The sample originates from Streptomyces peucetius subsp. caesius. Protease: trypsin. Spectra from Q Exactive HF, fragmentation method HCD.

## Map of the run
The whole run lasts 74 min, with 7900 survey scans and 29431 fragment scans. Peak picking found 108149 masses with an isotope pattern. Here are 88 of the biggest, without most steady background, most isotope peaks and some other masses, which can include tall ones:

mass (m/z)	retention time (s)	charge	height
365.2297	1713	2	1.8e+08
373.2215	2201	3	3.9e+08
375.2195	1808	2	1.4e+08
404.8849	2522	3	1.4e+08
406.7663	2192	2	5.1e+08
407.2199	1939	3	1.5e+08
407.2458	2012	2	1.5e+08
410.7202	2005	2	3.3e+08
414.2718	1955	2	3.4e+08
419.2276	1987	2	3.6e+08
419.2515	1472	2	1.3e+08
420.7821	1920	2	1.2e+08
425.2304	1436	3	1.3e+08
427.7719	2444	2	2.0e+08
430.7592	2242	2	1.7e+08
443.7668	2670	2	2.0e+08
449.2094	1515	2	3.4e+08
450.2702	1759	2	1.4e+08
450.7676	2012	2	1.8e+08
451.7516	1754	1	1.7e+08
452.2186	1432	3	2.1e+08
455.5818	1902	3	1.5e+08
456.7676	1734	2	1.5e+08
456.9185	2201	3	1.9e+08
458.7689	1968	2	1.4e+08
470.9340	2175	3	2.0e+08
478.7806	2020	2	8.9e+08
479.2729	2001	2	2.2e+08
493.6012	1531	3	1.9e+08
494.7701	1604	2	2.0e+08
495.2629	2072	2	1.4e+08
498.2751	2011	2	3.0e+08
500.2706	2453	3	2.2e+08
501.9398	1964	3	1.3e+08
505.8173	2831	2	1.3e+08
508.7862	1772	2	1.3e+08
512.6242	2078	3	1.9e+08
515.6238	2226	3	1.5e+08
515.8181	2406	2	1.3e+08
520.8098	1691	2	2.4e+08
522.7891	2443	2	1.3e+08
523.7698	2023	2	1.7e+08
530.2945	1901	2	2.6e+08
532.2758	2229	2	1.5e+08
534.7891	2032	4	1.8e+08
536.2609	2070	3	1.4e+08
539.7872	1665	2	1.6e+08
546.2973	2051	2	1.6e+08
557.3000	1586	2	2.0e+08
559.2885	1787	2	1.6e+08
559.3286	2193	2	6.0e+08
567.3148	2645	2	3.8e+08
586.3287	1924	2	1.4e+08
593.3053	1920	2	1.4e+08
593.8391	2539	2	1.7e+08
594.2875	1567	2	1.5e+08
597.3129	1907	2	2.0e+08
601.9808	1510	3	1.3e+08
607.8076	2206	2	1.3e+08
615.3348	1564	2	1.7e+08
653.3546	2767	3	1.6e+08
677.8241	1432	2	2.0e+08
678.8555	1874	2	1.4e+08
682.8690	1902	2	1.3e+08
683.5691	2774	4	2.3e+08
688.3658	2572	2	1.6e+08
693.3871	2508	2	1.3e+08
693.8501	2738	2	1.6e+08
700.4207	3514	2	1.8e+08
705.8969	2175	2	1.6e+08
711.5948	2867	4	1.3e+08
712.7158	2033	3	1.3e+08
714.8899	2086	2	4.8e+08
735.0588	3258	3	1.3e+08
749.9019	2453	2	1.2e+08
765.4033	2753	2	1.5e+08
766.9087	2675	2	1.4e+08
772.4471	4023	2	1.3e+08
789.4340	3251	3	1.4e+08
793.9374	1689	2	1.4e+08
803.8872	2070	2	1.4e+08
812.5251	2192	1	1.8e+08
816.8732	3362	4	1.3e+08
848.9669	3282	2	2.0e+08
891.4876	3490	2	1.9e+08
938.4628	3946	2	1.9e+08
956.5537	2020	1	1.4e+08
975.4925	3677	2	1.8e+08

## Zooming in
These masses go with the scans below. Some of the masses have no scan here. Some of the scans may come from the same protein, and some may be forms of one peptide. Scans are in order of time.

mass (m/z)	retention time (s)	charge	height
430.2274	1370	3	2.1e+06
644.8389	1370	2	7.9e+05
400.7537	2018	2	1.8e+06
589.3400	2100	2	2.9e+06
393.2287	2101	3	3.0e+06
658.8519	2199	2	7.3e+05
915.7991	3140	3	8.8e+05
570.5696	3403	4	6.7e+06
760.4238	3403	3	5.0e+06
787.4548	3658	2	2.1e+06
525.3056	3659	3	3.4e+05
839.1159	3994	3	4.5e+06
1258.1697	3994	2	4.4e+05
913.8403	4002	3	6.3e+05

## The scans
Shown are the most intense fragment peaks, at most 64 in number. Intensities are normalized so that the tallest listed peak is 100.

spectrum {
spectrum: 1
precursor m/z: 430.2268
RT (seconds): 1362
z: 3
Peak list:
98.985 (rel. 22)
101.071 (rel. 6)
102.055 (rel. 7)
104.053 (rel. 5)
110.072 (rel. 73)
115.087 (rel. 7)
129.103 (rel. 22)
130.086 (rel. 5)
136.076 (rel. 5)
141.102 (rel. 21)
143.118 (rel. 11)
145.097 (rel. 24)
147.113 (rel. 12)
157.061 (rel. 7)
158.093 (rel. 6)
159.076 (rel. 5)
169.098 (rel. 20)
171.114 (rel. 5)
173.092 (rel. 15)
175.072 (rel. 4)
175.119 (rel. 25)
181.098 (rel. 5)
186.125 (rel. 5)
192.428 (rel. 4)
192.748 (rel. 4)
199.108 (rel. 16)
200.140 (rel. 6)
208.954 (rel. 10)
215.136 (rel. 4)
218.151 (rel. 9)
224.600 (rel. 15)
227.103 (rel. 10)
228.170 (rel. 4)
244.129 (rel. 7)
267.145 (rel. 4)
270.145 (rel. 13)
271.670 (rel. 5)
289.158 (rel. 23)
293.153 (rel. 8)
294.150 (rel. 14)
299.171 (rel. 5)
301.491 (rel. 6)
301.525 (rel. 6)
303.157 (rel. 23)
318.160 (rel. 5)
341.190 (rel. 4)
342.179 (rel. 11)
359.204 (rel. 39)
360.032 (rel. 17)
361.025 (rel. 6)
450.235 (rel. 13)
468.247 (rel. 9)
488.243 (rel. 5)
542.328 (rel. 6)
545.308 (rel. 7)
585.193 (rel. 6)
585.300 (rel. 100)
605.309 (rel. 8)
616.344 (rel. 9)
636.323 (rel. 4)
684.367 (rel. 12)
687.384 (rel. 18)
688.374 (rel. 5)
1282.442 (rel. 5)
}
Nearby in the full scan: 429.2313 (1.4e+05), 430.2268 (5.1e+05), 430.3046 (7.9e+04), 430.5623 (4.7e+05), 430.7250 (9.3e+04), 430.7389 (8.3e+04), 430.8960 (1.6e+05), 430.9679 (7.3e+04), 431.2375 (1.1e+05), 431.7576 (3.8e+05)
Peaks accounted for: 175.119 = y1 +R; 359.204 = y3 +PS; 488.243 = y4 +E; 585.300 = y5 +P; 293.153 = y5++; 684.367 = y6 +V; 169.098 = b2 +PA; 270.145 = b3 +T; 468.247 = b5 +PT; 605.309 = b6 +H; 303.157 = b6++; 158.093 = y1-NH3; 341.190 = y3-H2O; 342.179 = y3-NH3; 450.235 = b5-H2O; 294.150 = b6-H2O++; 141.102 = a2; 145.097 = int AT-CO; 171.114 = int TP-CO; 173.092 = int AT; 181.098 = int TP-H2O; 199.108 = int TP; 227.103 = int PE; 102.055 = Imm-E; 110.072 = Imm-H
Interpretation: PATPTHVPEPSR
Probability: 99%
Next best: none close

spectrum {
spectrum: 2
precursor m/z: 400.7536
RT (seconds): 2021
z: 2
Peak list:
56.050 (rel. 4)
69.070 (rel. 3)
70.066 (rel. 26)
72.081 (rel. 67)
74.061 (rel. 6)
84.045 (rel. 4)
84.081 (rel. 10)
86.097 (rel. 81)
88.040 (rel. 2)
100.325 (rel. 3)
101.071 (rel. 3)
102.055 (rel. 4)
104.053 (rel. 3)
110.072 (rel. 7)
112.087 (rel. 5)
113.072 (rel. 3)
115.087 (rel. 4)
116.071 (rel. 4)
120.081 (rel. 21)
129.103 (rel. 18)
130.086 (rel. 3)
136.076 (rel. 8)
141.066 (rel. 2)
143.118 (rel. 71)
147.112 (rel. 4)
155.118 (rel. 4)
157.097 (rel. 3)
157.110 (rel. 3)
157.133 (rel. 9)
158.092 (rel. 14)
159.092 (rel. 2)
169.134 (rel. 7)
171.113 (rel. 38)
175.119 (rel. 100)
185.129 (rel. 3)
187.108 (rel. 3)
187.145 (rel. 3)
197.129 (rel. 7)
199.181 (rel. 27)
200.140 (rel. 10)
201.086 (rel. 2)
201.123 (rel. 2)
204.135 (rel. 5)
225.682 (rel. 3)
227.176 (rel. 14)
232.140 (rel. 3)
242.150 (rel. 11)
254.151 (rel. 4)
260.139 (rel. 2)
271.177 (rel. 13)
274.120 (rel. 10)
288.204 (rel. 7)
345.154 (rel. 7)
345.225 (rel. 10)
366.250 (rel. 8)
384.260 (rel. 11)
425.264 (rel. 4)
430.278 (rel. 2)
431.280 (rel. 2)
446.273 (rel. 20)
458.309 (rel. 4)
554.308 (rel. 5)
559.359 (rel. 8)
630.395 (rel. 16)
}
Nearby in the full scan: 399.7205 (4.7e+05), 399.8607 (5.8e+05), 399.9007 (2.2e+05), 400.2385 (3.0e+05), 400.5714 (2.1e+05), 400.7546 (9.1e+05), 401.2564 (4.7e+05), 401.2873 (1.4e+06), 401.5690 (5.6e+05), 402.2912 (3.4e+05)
Peaks accounted for: 175.119 = y1 +R; 288.204 = y2 +L; 446.273 = y4 +GT; 559.359 = y5 +L; 630.395 = y6 +A; 171.113 = b2 +AV; 242.150 = b3 +A; 157.110 = y1-H2O; 158.092 = y1-NH3; 271.177 = y2-NH3; 143.118 = a2; 157.133 = int AL-CO; 185.129 = int AL; 72.081 = Imm-V; 74.061 = Imm-T; 86.097 = Imm-L/I; 112.087 = Imm-R-NH3
Interpretation: AVALGTLR
Probability: 65%
Next best: anything else (35%)

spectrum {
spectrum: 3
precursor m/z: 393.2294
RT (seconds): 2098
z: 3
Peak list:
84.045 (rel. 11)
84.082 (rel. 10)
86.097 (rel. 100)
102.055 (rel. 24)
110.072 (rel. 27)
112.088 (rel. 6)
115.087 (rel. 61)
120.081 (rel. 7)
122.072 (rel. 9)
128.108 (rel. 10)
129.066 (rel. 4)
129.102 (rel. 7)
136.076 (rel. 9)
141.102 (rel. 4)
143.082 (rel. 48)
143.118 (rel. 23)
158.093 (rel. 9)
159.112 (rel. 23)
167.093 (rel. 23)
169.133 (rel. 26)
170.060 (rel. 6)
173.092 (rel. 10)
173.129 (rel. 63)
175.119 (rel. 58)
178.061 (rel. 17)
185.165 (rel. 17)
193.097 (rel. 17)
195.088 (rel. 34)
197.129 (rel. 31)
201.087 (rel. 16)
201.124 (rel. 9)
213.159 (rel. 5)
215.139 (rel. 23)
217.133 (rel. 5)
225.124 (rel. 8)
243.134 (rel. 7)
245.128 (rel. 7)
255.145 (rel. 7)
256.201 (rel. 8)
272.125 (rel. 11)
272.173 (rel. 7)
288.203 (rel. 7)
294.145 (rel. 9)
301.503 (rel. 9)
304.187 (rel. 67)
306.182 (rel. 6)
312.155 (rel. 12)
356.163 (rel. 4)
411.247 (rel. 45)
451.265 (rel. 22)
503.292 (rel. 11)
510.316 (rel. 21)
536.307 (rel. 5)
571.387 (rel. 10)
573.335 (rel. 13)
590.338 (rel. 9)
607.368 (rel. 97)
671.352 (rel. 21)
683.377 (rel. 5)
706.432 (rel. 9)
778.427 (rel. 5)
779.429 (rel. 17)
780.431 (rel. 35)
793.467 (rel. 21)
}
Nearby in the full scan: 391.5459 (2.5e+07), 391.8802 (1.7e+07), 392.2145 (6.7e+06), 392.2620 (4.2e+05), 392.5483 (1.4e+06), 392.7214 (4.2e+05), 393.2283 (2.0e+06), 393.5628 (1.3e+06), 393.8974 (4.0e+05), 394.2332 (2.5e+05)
Peaks accounted for: 175.119 = y1 +R; 411.247 = y3 +VH; 510.316 = y4 +V; 607.368 = y5 +P; 304.187 = y5++; 706.432 = y6 +V; 793.467 = y7 +S; 143.082 = b2 +AA; 272.125 = b3 +E; 158.093 = y1-NH3; 590.338 = y5-NH3; 115.087 = a2; 169.133 = int VP-CO; 173.092 = int AE-CO; 173.129 = int LS-CO; 197.129 = int VP; 201.087 = int AE; 201.124 = int LS; 215.139 = int EL-CO; 225.124 = int EL-H2O; 243.134 = int EL; 84.045 = Imm-E-H2O; 86.097 = Imm-L/I; 102.055 = Imm-E; 110.072 = Imm-H; 112.088 = Imm-R-NH3
Interpretation: AAELSVPVVHR
Probability: 99%
Next best: none close

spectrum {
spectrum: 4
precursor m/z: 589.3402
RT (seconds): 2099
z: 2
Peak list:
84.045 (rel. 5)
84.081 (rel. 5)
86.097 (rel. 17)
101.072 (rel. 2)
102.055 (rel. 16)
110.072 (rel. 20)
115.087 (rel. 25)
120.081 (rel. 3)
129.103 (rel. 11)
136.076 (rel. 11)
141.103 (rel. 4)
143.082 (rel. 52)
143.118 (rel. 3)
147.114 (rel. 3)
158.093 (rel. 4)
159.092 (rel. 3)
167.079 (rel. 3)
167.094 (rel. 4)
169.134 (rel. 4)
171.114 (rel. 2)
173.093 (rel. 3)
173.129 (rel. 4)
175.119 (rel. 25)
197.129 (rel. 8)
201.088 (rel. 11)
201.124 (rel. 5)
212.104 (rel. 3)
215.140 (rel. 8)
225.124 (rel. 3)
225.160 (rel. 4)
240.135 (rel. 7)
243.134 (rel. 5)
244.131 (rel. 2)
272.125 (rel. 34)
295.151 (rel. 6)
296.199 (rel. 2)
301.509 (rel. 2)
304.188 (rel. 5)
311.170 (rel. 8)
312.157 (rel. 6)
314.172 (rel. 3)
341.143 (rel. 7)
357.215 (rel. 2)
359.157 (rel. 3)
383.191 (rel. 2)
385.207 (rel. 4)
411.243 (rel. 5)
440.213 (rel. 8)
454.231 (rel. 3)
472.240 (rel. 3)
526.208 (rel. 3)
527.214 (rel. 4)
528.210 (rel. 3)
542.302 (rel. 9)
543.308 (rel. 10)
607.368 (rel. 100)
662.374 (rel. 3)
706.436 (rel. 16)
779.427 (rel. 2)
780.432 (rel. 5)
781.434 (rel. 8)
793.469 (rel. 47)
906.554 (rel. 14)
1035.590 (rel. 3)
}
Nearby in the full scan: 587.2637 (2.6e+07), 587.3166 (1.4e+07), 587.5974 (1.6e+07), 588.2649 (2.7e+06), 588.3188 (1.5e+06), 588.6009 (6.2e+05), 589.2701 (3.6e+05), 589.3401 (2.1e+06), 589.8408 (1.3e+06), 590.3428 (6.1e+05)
The same neutral mass as scan 3, at another charge and at about the same time. The peaks in common include scan 3's b2, b3, y1, y3, y5, y5++, y6 and y7.
Peaks accounted for: 175.119 = y1 +R; 411.243 = y3 +VH; 607.368 = y5 +PV; 304.188 = y5++; 706.436 = y6 +V; 793.469 = y7 +S; 906.554 = y8 +L; 1035.590 = y9 +E; 143.082 = b2 +AA; 272.125 = b3 +E; 385.207 = b4 +L; 472.240 = b5 +S; 158.093 = y1-NH3; 295.151 = y2-NH3; 454.231 = b5-H2O; 115.087 = a2; 244.131 = a3; 357.215 = a4; 169.134 = int VP-CO; 173.093 = int AE-CO; 173.129 = int LS-CO; 197.129 = int VP; 201.088 = int AE; 201.124 = int LS; 215.140 = int EL-CO; 225.124 = int EL-H2O; 243.134 = int EL; 296.199 = int VPV; 314.172 = int AEL; 84.045 = Imm-E-H2O; 86.097 = Imm-L/I; 102.055 = Imm-E; 110.072 = Imm-H
Interpretation: AAELSVPVVHR
Probability: 99%
Next best: none close

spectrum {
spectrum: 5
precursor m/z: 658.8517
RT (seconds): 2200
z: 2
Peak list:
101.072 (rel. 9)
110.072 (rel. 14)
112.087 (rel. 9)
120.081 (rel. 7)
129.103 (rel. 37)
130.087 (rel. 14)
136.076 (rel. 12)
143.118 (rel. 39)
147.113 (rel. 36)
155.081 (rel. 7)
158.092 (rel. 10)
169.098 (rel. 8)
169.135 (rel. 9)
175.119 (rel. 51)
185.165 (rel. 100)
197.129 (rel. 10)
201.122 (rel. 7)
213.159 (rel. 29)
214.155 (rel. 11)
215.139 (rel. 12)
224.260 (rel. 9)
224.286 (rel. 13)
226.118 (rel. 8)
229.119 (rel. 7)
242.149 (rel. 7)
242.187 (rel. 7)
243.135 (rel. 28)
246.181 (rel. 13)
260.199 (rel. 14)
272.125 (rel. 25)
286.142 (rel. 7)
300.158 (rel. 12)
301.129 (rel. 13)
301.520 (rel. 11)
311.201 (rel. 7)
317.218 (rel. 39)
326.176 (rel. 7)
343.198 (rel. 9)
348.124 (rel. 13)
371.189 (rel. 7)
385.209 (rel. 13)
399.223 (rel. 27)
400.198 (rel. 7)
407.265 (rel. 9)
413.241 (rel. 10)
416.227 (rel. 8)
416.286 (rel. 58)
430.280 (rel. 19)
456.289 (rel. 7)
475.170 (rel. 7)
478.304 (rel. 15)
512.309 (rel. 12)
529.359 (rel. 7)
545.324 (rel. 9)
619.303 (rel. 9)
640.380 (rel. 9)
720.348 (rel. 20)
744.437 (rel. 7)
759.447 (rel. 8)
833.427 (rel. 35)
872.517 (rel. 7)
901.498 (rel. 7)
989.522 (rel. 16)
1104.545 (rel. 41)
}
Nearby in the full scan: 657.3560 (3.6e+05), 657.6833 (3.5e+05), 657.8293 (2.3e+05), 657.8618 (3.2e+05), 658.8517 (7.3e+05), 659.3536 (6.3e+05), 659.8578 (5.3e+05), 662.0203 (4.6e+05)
Peaks accounted for: 147.113 = y1 +K; 246.181 = y2 +V; 619.303 = y5 +EED; 720.348 = y6 +T; 833.427 = y7 +I; 989.522 = y9 +GV; 1104.545 = y10 +D; 213.159 = b2 +IV; 385.209 = b4 +DG; 129.103 = y1-H2O; 130.087 = y1-NH3; 343.198 = y3-H2O; 185.165 = a2; 272.125 = int VDG; 475.170 = int TEED
Interpretation: IVDGVITEEDVK
Probability: 99%
Next best: none close

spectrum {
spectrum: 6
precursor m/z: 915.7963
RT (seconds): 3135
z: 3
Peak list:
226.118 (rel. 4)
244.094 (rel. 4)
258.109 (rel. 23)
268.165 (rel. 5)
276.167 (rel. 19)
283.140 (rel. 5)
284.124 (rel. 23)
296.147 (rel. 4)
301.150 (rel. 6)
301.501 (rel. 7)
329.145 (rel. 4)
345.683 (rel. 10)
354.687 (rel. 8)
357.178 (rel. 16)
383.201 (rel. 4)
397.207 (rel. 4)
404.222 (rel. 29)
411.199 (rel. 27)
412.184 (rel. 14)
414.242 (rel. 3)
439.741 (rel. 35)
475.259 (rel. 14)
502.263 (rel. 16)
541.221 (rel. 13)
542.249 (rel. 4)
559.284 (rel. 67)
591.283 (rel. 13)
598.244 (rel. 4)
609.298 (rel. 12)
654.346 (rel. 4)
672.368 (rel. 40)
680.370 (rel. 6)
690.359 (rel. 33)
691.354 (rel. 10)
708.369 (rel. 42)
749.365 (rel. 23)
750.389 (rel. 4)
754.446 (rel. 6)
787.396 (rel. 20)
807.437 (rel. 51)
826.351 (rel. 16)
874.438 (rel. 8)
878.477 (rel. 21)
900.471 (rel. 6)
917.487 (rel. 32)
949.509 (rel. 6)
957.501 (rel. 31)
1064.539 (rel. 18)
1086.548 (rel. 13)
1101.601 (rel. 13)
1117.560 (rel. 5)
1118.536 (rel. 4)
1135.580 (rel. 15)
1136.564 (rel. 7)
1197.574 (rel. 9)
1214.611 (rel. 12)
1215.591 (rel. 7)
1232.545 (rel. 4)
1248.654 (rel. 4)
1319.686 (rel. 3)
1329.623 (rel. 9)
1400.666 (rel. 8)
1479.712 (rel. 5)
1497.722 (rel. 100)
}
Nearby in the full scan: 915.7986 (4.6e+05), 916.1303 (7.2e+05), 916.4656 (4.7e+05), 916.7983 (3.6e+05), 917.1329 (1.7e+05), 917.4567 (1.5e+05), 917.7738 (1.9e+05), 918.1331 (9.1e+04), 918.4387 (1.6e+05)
Peaks accounted for: 276.167 = y2 +TR; 502.263 = y4 +PE; 559.284 = y5 +G; 672.368 = y6 +I; 787.396 = y7 +D; 900.471 = y8 +L; 957.501 = y9 +G; 1086.548 = y10 +E; 1214.611 = y11 +Q; 1329.623 = y12 +D; 1400.666 = y13 +A; 1497.722 = y14 +P; 749.365 = y14++; 226.118 = b2 +[Carbamidomethyl]-AP; 411.199 = b4 +AN; 609.298 = b6 +PT; 708.369 = b7 +V; 807.437 = b8 +V; 878.477 = b9 +A; 949.509 = b10 +A; 1064.539 = b11 +D; 1135.580 = b12 +A; 1248.654 = b13 +I; 1197.574 = y11-NH3; 1479.712 = y14-H2O; 591.283 = b6-H2O; 690.359 = b7-H2O; 1117.560 = b12-H2O; 680.370 = a7; 244.094 = int DQ; 258.109 = int QE; 268.165 = int IGP; 283.140 = int PAN; 284.124 = int PAD; 329.145 = int AADA; 357.178 = int VAAD; 397.207 = int DAIP; 412.184 = int PADQ; 598.244 = int PADQEG
Interpretation: [Carbamidomethyl]-APANPTVVAADAIPADQEGLDIGPETR
Probability: 75%
Next best: anything else (25%)

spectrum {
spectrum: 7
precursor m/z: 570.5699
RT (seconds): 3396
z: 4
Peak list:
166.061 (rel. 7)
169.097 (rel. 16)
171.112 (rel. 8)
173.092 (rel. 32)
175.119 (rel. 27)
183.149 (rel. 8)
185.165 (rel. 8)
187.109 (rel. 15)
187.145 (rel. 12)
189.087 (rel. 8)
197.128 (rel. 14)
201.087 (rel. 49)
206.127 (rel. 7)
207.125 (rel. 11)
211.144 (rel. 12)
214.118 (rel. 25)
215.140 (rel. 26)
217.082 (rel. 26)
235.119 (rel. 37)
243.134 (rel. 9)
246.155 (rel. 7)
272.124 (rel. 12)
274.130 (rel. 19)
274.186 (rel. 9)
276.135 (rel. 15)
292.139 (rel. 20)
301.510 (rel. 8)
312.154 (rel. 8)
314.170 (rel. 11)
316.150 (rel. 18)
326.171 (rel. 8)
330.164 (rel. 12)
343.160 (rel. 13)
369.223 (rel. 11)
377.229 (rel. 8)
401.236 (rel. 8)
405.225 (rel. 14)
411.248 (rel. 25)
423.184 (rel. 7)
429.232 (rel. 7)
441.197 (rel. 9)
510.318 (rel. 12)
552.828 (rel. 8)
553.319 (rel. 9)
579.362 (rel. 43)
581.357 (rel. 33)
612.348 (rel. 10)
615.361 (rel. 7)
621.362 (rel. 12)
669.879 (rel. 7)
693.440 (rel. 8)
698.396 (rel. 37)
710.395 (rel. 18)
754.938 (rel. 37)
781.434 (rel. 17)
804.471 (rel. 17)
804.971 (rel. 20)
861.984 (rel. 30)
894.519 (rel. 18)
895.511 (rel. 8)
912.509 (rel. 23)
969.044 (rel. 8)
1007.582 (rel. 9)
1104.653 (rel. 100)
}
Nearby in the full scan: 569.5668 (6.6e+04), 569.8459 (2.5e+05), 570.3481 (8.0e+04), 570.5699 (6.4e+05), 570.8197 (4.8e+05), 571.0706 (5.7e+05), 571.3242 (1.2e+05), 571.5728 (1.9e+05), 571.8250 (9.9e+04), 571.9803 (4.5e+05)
Peaks accounted for: 175.119 = y1 +R; 274.186 = y2 +V; 411.248 = y3 +H; 206.127 = y3++; 510.318 = y4 +V; 581.357 = y5 +A; 710.395 = y6 +E; 781.434 = y7 +A; 894.519 = y8 +L; 1007.582 = y9 +L; 1104.653 = y10 +P; 552.828 = y10++; 621.362 = y11++ +H; 669.879 = y12++ +P; 698.396 = y13++ +G; 754.938 = y14++ +L; 804.471 = y15++ +V; 861.984 = y16++ +D; 912.509 = y17++ +T; 969.044 = y18++ +L; 214.118 = b3 +AAA; 343.160 = b4 +E; 612.348 = y11-H2O++; 171.112 = int LG; 173.092 = int AE-CO; 183.149 = int PL-CO; 187.145 = int LT-CO; 189.087 = int TD-CO; 197.128 = int LT-H2O; 201.087 = int AE; 207.125 = int PH-CO; 211.144 = int PL; 215.140 = int LT; 217.082 = int TD; 235.119 = int PH; 243.134 = int EL; 272.124 = int AAE; 292.139 = int GPH; 312.154 = int LTD-H2O; 314.170 = int AEL; 316.150 = int TDV; 330.164 = int LTD; 405.225 = int LGPH; 429.232 = int LTDV; 804.971 = y15++ isotope
Interpretation: AAAELTDVLGPHPLLAEAVHVR
Probability: 99%
Next best: none close
Protein: CbiX/SirB N-terminal domain-containing protein (OGH68_04350, A0ABY6I426)

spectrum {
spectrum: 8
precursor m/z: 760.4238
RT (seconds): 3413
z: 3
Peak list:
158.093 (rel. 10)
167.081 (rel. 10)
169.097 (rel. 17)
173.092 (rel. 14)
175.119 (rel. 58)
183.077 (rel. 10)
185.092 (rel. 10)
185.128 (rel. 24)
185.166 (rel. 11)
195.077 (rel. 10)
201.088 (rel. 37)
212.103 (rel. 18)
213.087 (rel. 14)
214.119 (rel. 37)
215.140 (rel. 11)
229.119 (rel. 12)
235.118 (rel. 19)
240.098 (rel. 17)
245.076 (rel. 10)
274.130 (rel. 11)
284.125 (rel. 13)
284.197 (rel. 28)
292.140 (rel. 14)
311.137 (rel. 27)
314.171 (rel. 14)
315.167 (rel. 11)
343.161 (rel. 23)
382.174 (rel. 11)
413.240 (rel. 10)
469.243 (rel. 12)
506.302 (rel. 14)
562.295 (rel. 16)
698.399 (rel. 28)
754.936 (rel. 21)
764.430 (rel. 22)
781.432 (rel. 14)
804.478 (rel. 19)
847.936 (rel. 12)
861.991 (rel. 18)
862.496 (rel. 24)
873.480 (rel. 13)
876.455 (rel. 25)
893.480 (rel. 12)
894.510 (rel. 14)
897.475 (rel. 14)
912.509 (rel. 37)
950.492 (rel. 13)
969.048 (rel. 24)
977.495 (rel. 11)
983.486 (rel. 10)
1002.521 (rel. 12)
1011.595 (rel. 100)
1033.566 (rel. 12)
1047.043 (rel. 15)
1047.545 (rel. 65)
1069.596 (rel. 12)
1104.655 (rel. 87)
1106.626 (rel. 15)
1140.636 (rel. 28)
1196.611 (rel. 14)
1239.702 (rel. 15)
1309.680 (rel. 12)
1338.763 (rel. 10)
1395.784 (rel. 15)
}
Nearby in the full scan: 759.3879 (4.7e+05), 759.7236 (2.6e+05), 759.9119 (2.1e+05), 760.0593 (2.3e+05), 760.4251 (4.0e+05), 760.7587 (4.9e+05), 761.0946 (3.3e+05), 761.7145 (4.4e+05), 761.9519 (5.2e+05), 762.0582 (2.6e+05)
Same neutral mass as scan 7, at another charge and at about the same time. Shared peaks include scan 7's y8, y10, y13++, y14++, y15++, y16++, y17++ and y18++.
Peaks accounted for: 175.119 = y1 +R; 781.432 = y7; 894.510 = y8 +L; 1104.655 = y10 +PL; 1338.763 = y12 +PH; 1395.784 = y13 +G; 698.399 = y13++; 754.936 = y14++ +L; 804.478 = y15++ +V; 861.991 = y16++ +D; 912.509 = y17++ +T; 969.048 = y18++ +L; 1033.566 = y19++ +E; 214.119 = b3 +AAA; 343.161 = b4 +E; 158.093 = y1-NH3; 315.167 = a4; 292.140 = int GPH; 314.171 = int AEL; 862.496 = y16++ isotope
Interpretation: AAAELTDVLGPHPLLAEAVHVR
Probability: 99%
Next best: none close
Protein: CbiX/SirB N-terminal domain-containing protein (OGH68_04350, A0ABY6I426)

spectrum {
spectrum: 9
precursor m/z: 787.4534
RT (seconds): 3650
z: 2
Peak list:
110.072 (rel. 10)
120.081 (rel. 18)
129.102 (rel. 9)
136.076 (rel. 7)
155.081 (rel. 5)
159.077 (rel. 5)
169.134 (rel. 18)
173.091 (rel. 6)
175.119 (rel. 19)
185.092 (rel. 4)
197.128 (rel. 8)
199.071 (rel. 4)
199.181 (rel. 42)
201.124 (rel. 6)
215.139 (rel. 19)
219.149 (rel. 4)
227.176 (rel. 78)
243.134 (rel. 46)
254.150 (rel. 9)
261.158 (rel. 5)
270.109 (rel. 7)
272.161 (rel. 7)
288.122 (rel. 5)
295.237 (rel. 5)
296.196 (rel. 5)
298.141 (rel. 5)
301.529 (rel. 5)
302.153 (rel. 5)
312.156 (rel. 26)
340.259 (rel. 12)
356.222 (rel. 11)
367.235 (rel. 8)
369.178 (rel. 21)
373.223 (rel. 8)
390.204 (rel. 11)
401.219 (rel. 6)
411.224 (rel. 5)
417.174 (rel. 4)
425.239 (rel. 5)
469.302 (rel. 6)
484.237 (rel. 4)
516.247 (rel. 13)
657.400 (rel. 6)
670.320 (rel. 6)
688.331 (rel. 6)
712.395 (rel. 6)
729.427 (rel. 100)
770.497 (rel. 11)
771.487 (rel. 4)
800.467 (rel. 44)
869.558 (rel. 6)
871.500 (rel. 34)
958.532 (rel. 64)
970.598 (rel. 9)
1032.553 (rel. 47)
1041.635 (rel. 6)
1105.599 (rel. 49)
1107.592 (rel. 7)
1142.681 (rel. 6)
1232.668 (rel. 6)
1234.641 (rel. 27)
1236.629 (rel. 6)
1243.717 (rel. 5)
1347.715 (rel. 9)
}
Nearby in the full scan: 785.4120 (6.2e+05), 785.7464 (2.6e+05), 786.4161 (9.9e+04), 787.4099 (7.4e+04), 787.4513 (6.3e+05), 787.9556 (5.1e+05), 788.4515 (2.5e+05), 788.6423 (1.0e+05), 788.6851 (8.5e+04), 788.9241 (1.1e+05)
Peaks accounted for: 175.119 = y1 +R; 729.427 = y7; 800.467 = y8 +A; 871.500 = y9 +A; 958.532 = y10 +S; 1105.599 = y11 +F; 1234.641 = y12 +E; 1347.715 = y13 +L; 227.176 = b2 +LL; 340.259 = b3 +L; 469.302 = b4 +E; 712.395 = y7-NH3; 199.181 = a2; 155.081 = int PG; 159.077 = int SA; 201.124 = int TV; 215.139 = int LE-CO; 243.134 = int LE; 390.204 = int LEF; 120.081 = Imm-F
Interpretation: LLLEFSAAPGTVLSR
Probability: 99%
Next best: none close

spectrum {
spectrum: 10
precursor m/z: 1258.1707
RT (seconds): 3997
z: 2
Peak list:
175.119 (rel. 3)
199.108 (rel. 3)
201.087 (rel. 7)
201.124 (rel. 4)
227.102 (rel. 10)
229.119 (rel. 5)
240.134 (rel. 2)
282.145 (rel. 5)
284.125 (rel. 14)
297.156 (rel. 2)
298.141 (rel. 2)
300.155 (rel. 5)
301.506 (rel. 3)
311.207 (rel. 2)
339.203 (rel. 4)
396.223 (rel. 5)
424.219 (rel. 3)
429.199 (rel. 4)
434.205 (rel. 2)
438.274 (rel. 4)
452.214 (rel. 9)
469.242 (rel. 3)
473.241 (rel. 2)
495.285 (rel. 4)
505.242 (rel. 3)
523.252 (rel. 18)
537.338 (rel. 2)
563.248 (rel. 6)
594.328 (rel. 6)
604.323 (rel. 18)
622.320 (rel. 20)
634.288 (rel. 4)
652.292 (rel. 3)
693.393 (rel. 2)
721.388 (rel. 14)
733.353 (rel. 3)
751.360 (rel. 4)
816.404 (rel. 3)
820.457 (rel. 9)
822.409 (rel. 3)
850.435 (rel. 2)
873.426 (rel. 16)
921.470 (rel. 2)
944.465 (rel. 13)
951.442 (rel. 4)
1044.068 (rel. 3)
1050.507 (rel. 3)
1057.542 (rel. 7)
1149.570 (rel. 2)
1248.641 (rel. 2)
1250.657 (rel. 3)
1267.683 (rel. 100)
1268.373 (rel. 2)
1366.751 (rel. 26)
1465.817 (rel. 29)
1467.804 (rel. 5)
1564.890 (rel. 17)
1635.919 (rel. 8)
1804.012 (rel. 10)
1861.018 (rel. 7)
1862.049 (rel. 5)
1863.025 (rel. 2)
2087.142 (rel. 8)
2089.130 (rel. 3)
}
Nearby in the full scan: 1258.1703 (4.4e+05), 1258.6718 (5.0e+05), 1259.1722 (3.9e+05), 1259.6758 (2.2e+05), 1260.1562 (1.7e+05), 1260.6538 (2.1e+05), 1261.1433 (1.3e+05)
Peaks accounted for: 175.119 = y1 +R; 604.323 = y5; 816.404 = y7 +PD; 873.426 = y8 +G; 944.465 = y9 +A; 1057.542 = y10 +L; 1267.683 = y12 +PL; 1366.751 = y13 +V; 1465.817 = y14 +V; 1564.890 = y15 +V; 1635.919 = y16 +A; 1804.012 = y18 +PA; 1861.018 = y19 +G; 2087.142 = y21 +PE; 1044.068 = y21++; 229.119 = b2 +EV; 300.155 = b3 +A; 429.199 = b4 +E; 951.442 = b10; 1050.507 = b11 +V; 1149.570 = b12 +V; 1248.641 = b13 +V; 1250.657 = y12-NH3; 282.145 = b3-H2O; 201.124 = a2; 199.108 = int EP-CO; 201.087 = int AE; 227.102 = int EP; 240.134 = int PAA; 284.125 = int PEG; 297.156 = int GPAA; 298.141 = int AEP; 339.203 = int PAAV; 438.274 = int PAAVV; 452.214 = int PEGPA; 523.252 = int PEGPAA; 537.338 = int PAAVVV
Interpretation: EVAEPEGPAAVVVPLLAGPDNALMR
Probability: 99%
Next best: none close
Protein: CbiX/SirB N-terminal domain-containing protein (OGH68_04350, A0ABY6I426)

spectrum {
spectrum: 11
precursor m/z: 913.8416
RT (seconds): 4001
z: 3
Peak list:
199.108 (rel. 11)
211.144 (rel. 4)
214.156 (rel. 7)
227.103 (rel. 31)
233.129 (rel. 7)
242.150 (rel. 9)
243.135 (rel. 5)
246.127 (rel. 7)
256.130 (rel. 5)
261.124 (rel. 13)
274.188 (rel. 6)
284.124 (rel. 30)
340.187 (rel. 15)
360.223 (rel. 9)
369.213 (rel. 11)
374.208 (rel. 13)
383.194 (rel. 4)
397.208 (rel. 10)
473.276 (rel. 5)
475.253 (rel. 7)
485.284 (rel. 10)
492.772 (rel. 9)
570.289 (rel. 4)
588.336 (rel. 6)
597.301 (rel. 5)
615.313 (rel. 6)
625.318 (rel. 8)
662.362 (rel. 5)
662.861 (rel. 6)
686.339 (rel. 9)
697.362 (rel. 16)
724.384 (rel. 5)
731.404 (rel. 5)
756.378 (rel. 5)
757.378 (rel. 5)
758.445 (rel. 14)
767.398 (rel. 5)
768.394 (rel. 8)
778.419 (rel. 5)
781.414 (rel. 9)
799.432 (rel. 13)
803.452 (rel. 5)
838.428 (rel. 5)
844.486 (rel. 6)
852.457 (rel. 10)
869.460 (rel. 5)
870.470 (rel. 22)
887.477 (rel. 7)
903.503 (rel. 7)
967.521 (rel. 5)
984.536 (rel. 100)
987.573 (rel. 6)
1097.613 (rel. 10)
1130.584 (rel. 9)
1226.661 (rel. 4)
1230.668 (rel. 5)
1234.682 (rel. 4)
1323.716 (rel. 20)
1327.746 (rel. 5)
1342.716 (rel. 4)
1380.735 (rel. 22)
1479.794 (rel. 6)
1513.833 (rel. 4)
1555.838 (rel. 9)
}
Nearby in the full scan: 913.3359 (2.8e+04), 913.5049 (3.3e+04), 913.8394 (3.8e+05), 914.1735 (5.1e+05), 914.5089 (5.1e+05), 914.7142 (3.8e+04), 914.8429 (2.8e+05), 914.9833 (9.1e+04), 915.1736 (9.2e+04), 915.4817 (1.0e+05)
Peaks accounted for: 360.223 = y4; 475.253 = y5 +D; 588.336 = y6 +L; 758.445 = y8 +GL; 887.477 = y9 +E; 984.536 = y10 +P; 492.772 = y10++; 1097.613 = y11 +L; 1226.661 = y12 +E; 1323.716 = y13 +P; 662.362 = y13++; 1380.735 = y14 +G; 1479.794 = y15 +V; 967.521 = y10-NH3; 731.404 = y15-H2O++; 284.124 = int GPE; 340.187 = int PEL; 374.208 = int PYL; 383.194 = int VGPE; 397.208 = int GPEL; 473.276 = int PYLV; 625.318 = int PEGLLD; 662.861 = y13++ isotope
Interpretation: GSGSVQLALAPYLVGPELPEGLLDAAAK isolated at M+3
Probability: 90%
Next best: none close
Protein: CbiX/SirB N-terminal domain-containing protein (OGH68_04350, A0ABY6I426)

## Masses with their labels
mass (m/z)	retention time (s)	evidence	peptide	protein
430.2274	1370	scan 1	PATPTHVPEPSR	-
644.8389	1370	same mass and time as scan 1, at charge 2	PATPTHVPEPSR	-
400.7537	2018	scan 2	AVALGTLR (uncertain)	-
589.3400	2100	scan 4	AAELSVPVVHR	-
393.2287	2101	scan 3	AAELSVPVVHR	-
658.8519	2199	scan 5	IVDGVITEEDVK	-
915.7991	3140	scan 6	[Carbamidomethyl]-APANPTVVAADAIPADQEGLDIGPETR (uncertain)	-
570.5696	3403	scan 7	AAAELTDVLGPHPLLAEAVHVR	CbiX/SirB N-terminal domain-containing protein (A0ABY6I426)
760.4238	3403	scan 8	AAAELTDVLGPHPLLAEAVHVR	CbiX/SirB N-terminal domain-containing protein (A0ABY6I426)
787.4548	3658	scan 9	LLLEFSAAPGTVLSR	-
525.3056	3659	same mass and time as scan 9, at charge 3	LLLEFSAAPGTVLSR	-
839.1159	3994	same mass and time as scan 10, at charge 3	EVAEPEGPAAVVVPLLAGPDNALMR	CbiX/SirB N-terminal domain-containing protein (A0ABY6I426)
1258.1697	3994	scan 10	EVAEPEGPAAVVVPLLAGPDNALMR	CbiX/SirB N-terminal domain-containing protein (A0ABY6I426)
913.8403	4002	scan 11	GSGSVQLALAPYLVGPELPEGLLDAAAK isolated at M+3	CbiX/SirB N-terminal domain-containing protein (A0ABY6I426)

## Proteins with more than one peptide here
- Scans 7, 8, 10 and 11: 3 peptides of CbiX/SirB N-terminal domain-containing protein (OGH68_04350, A0ABY6I426). These scans cover residues 110-134, 145-166 and 239-266 of its 306 residues.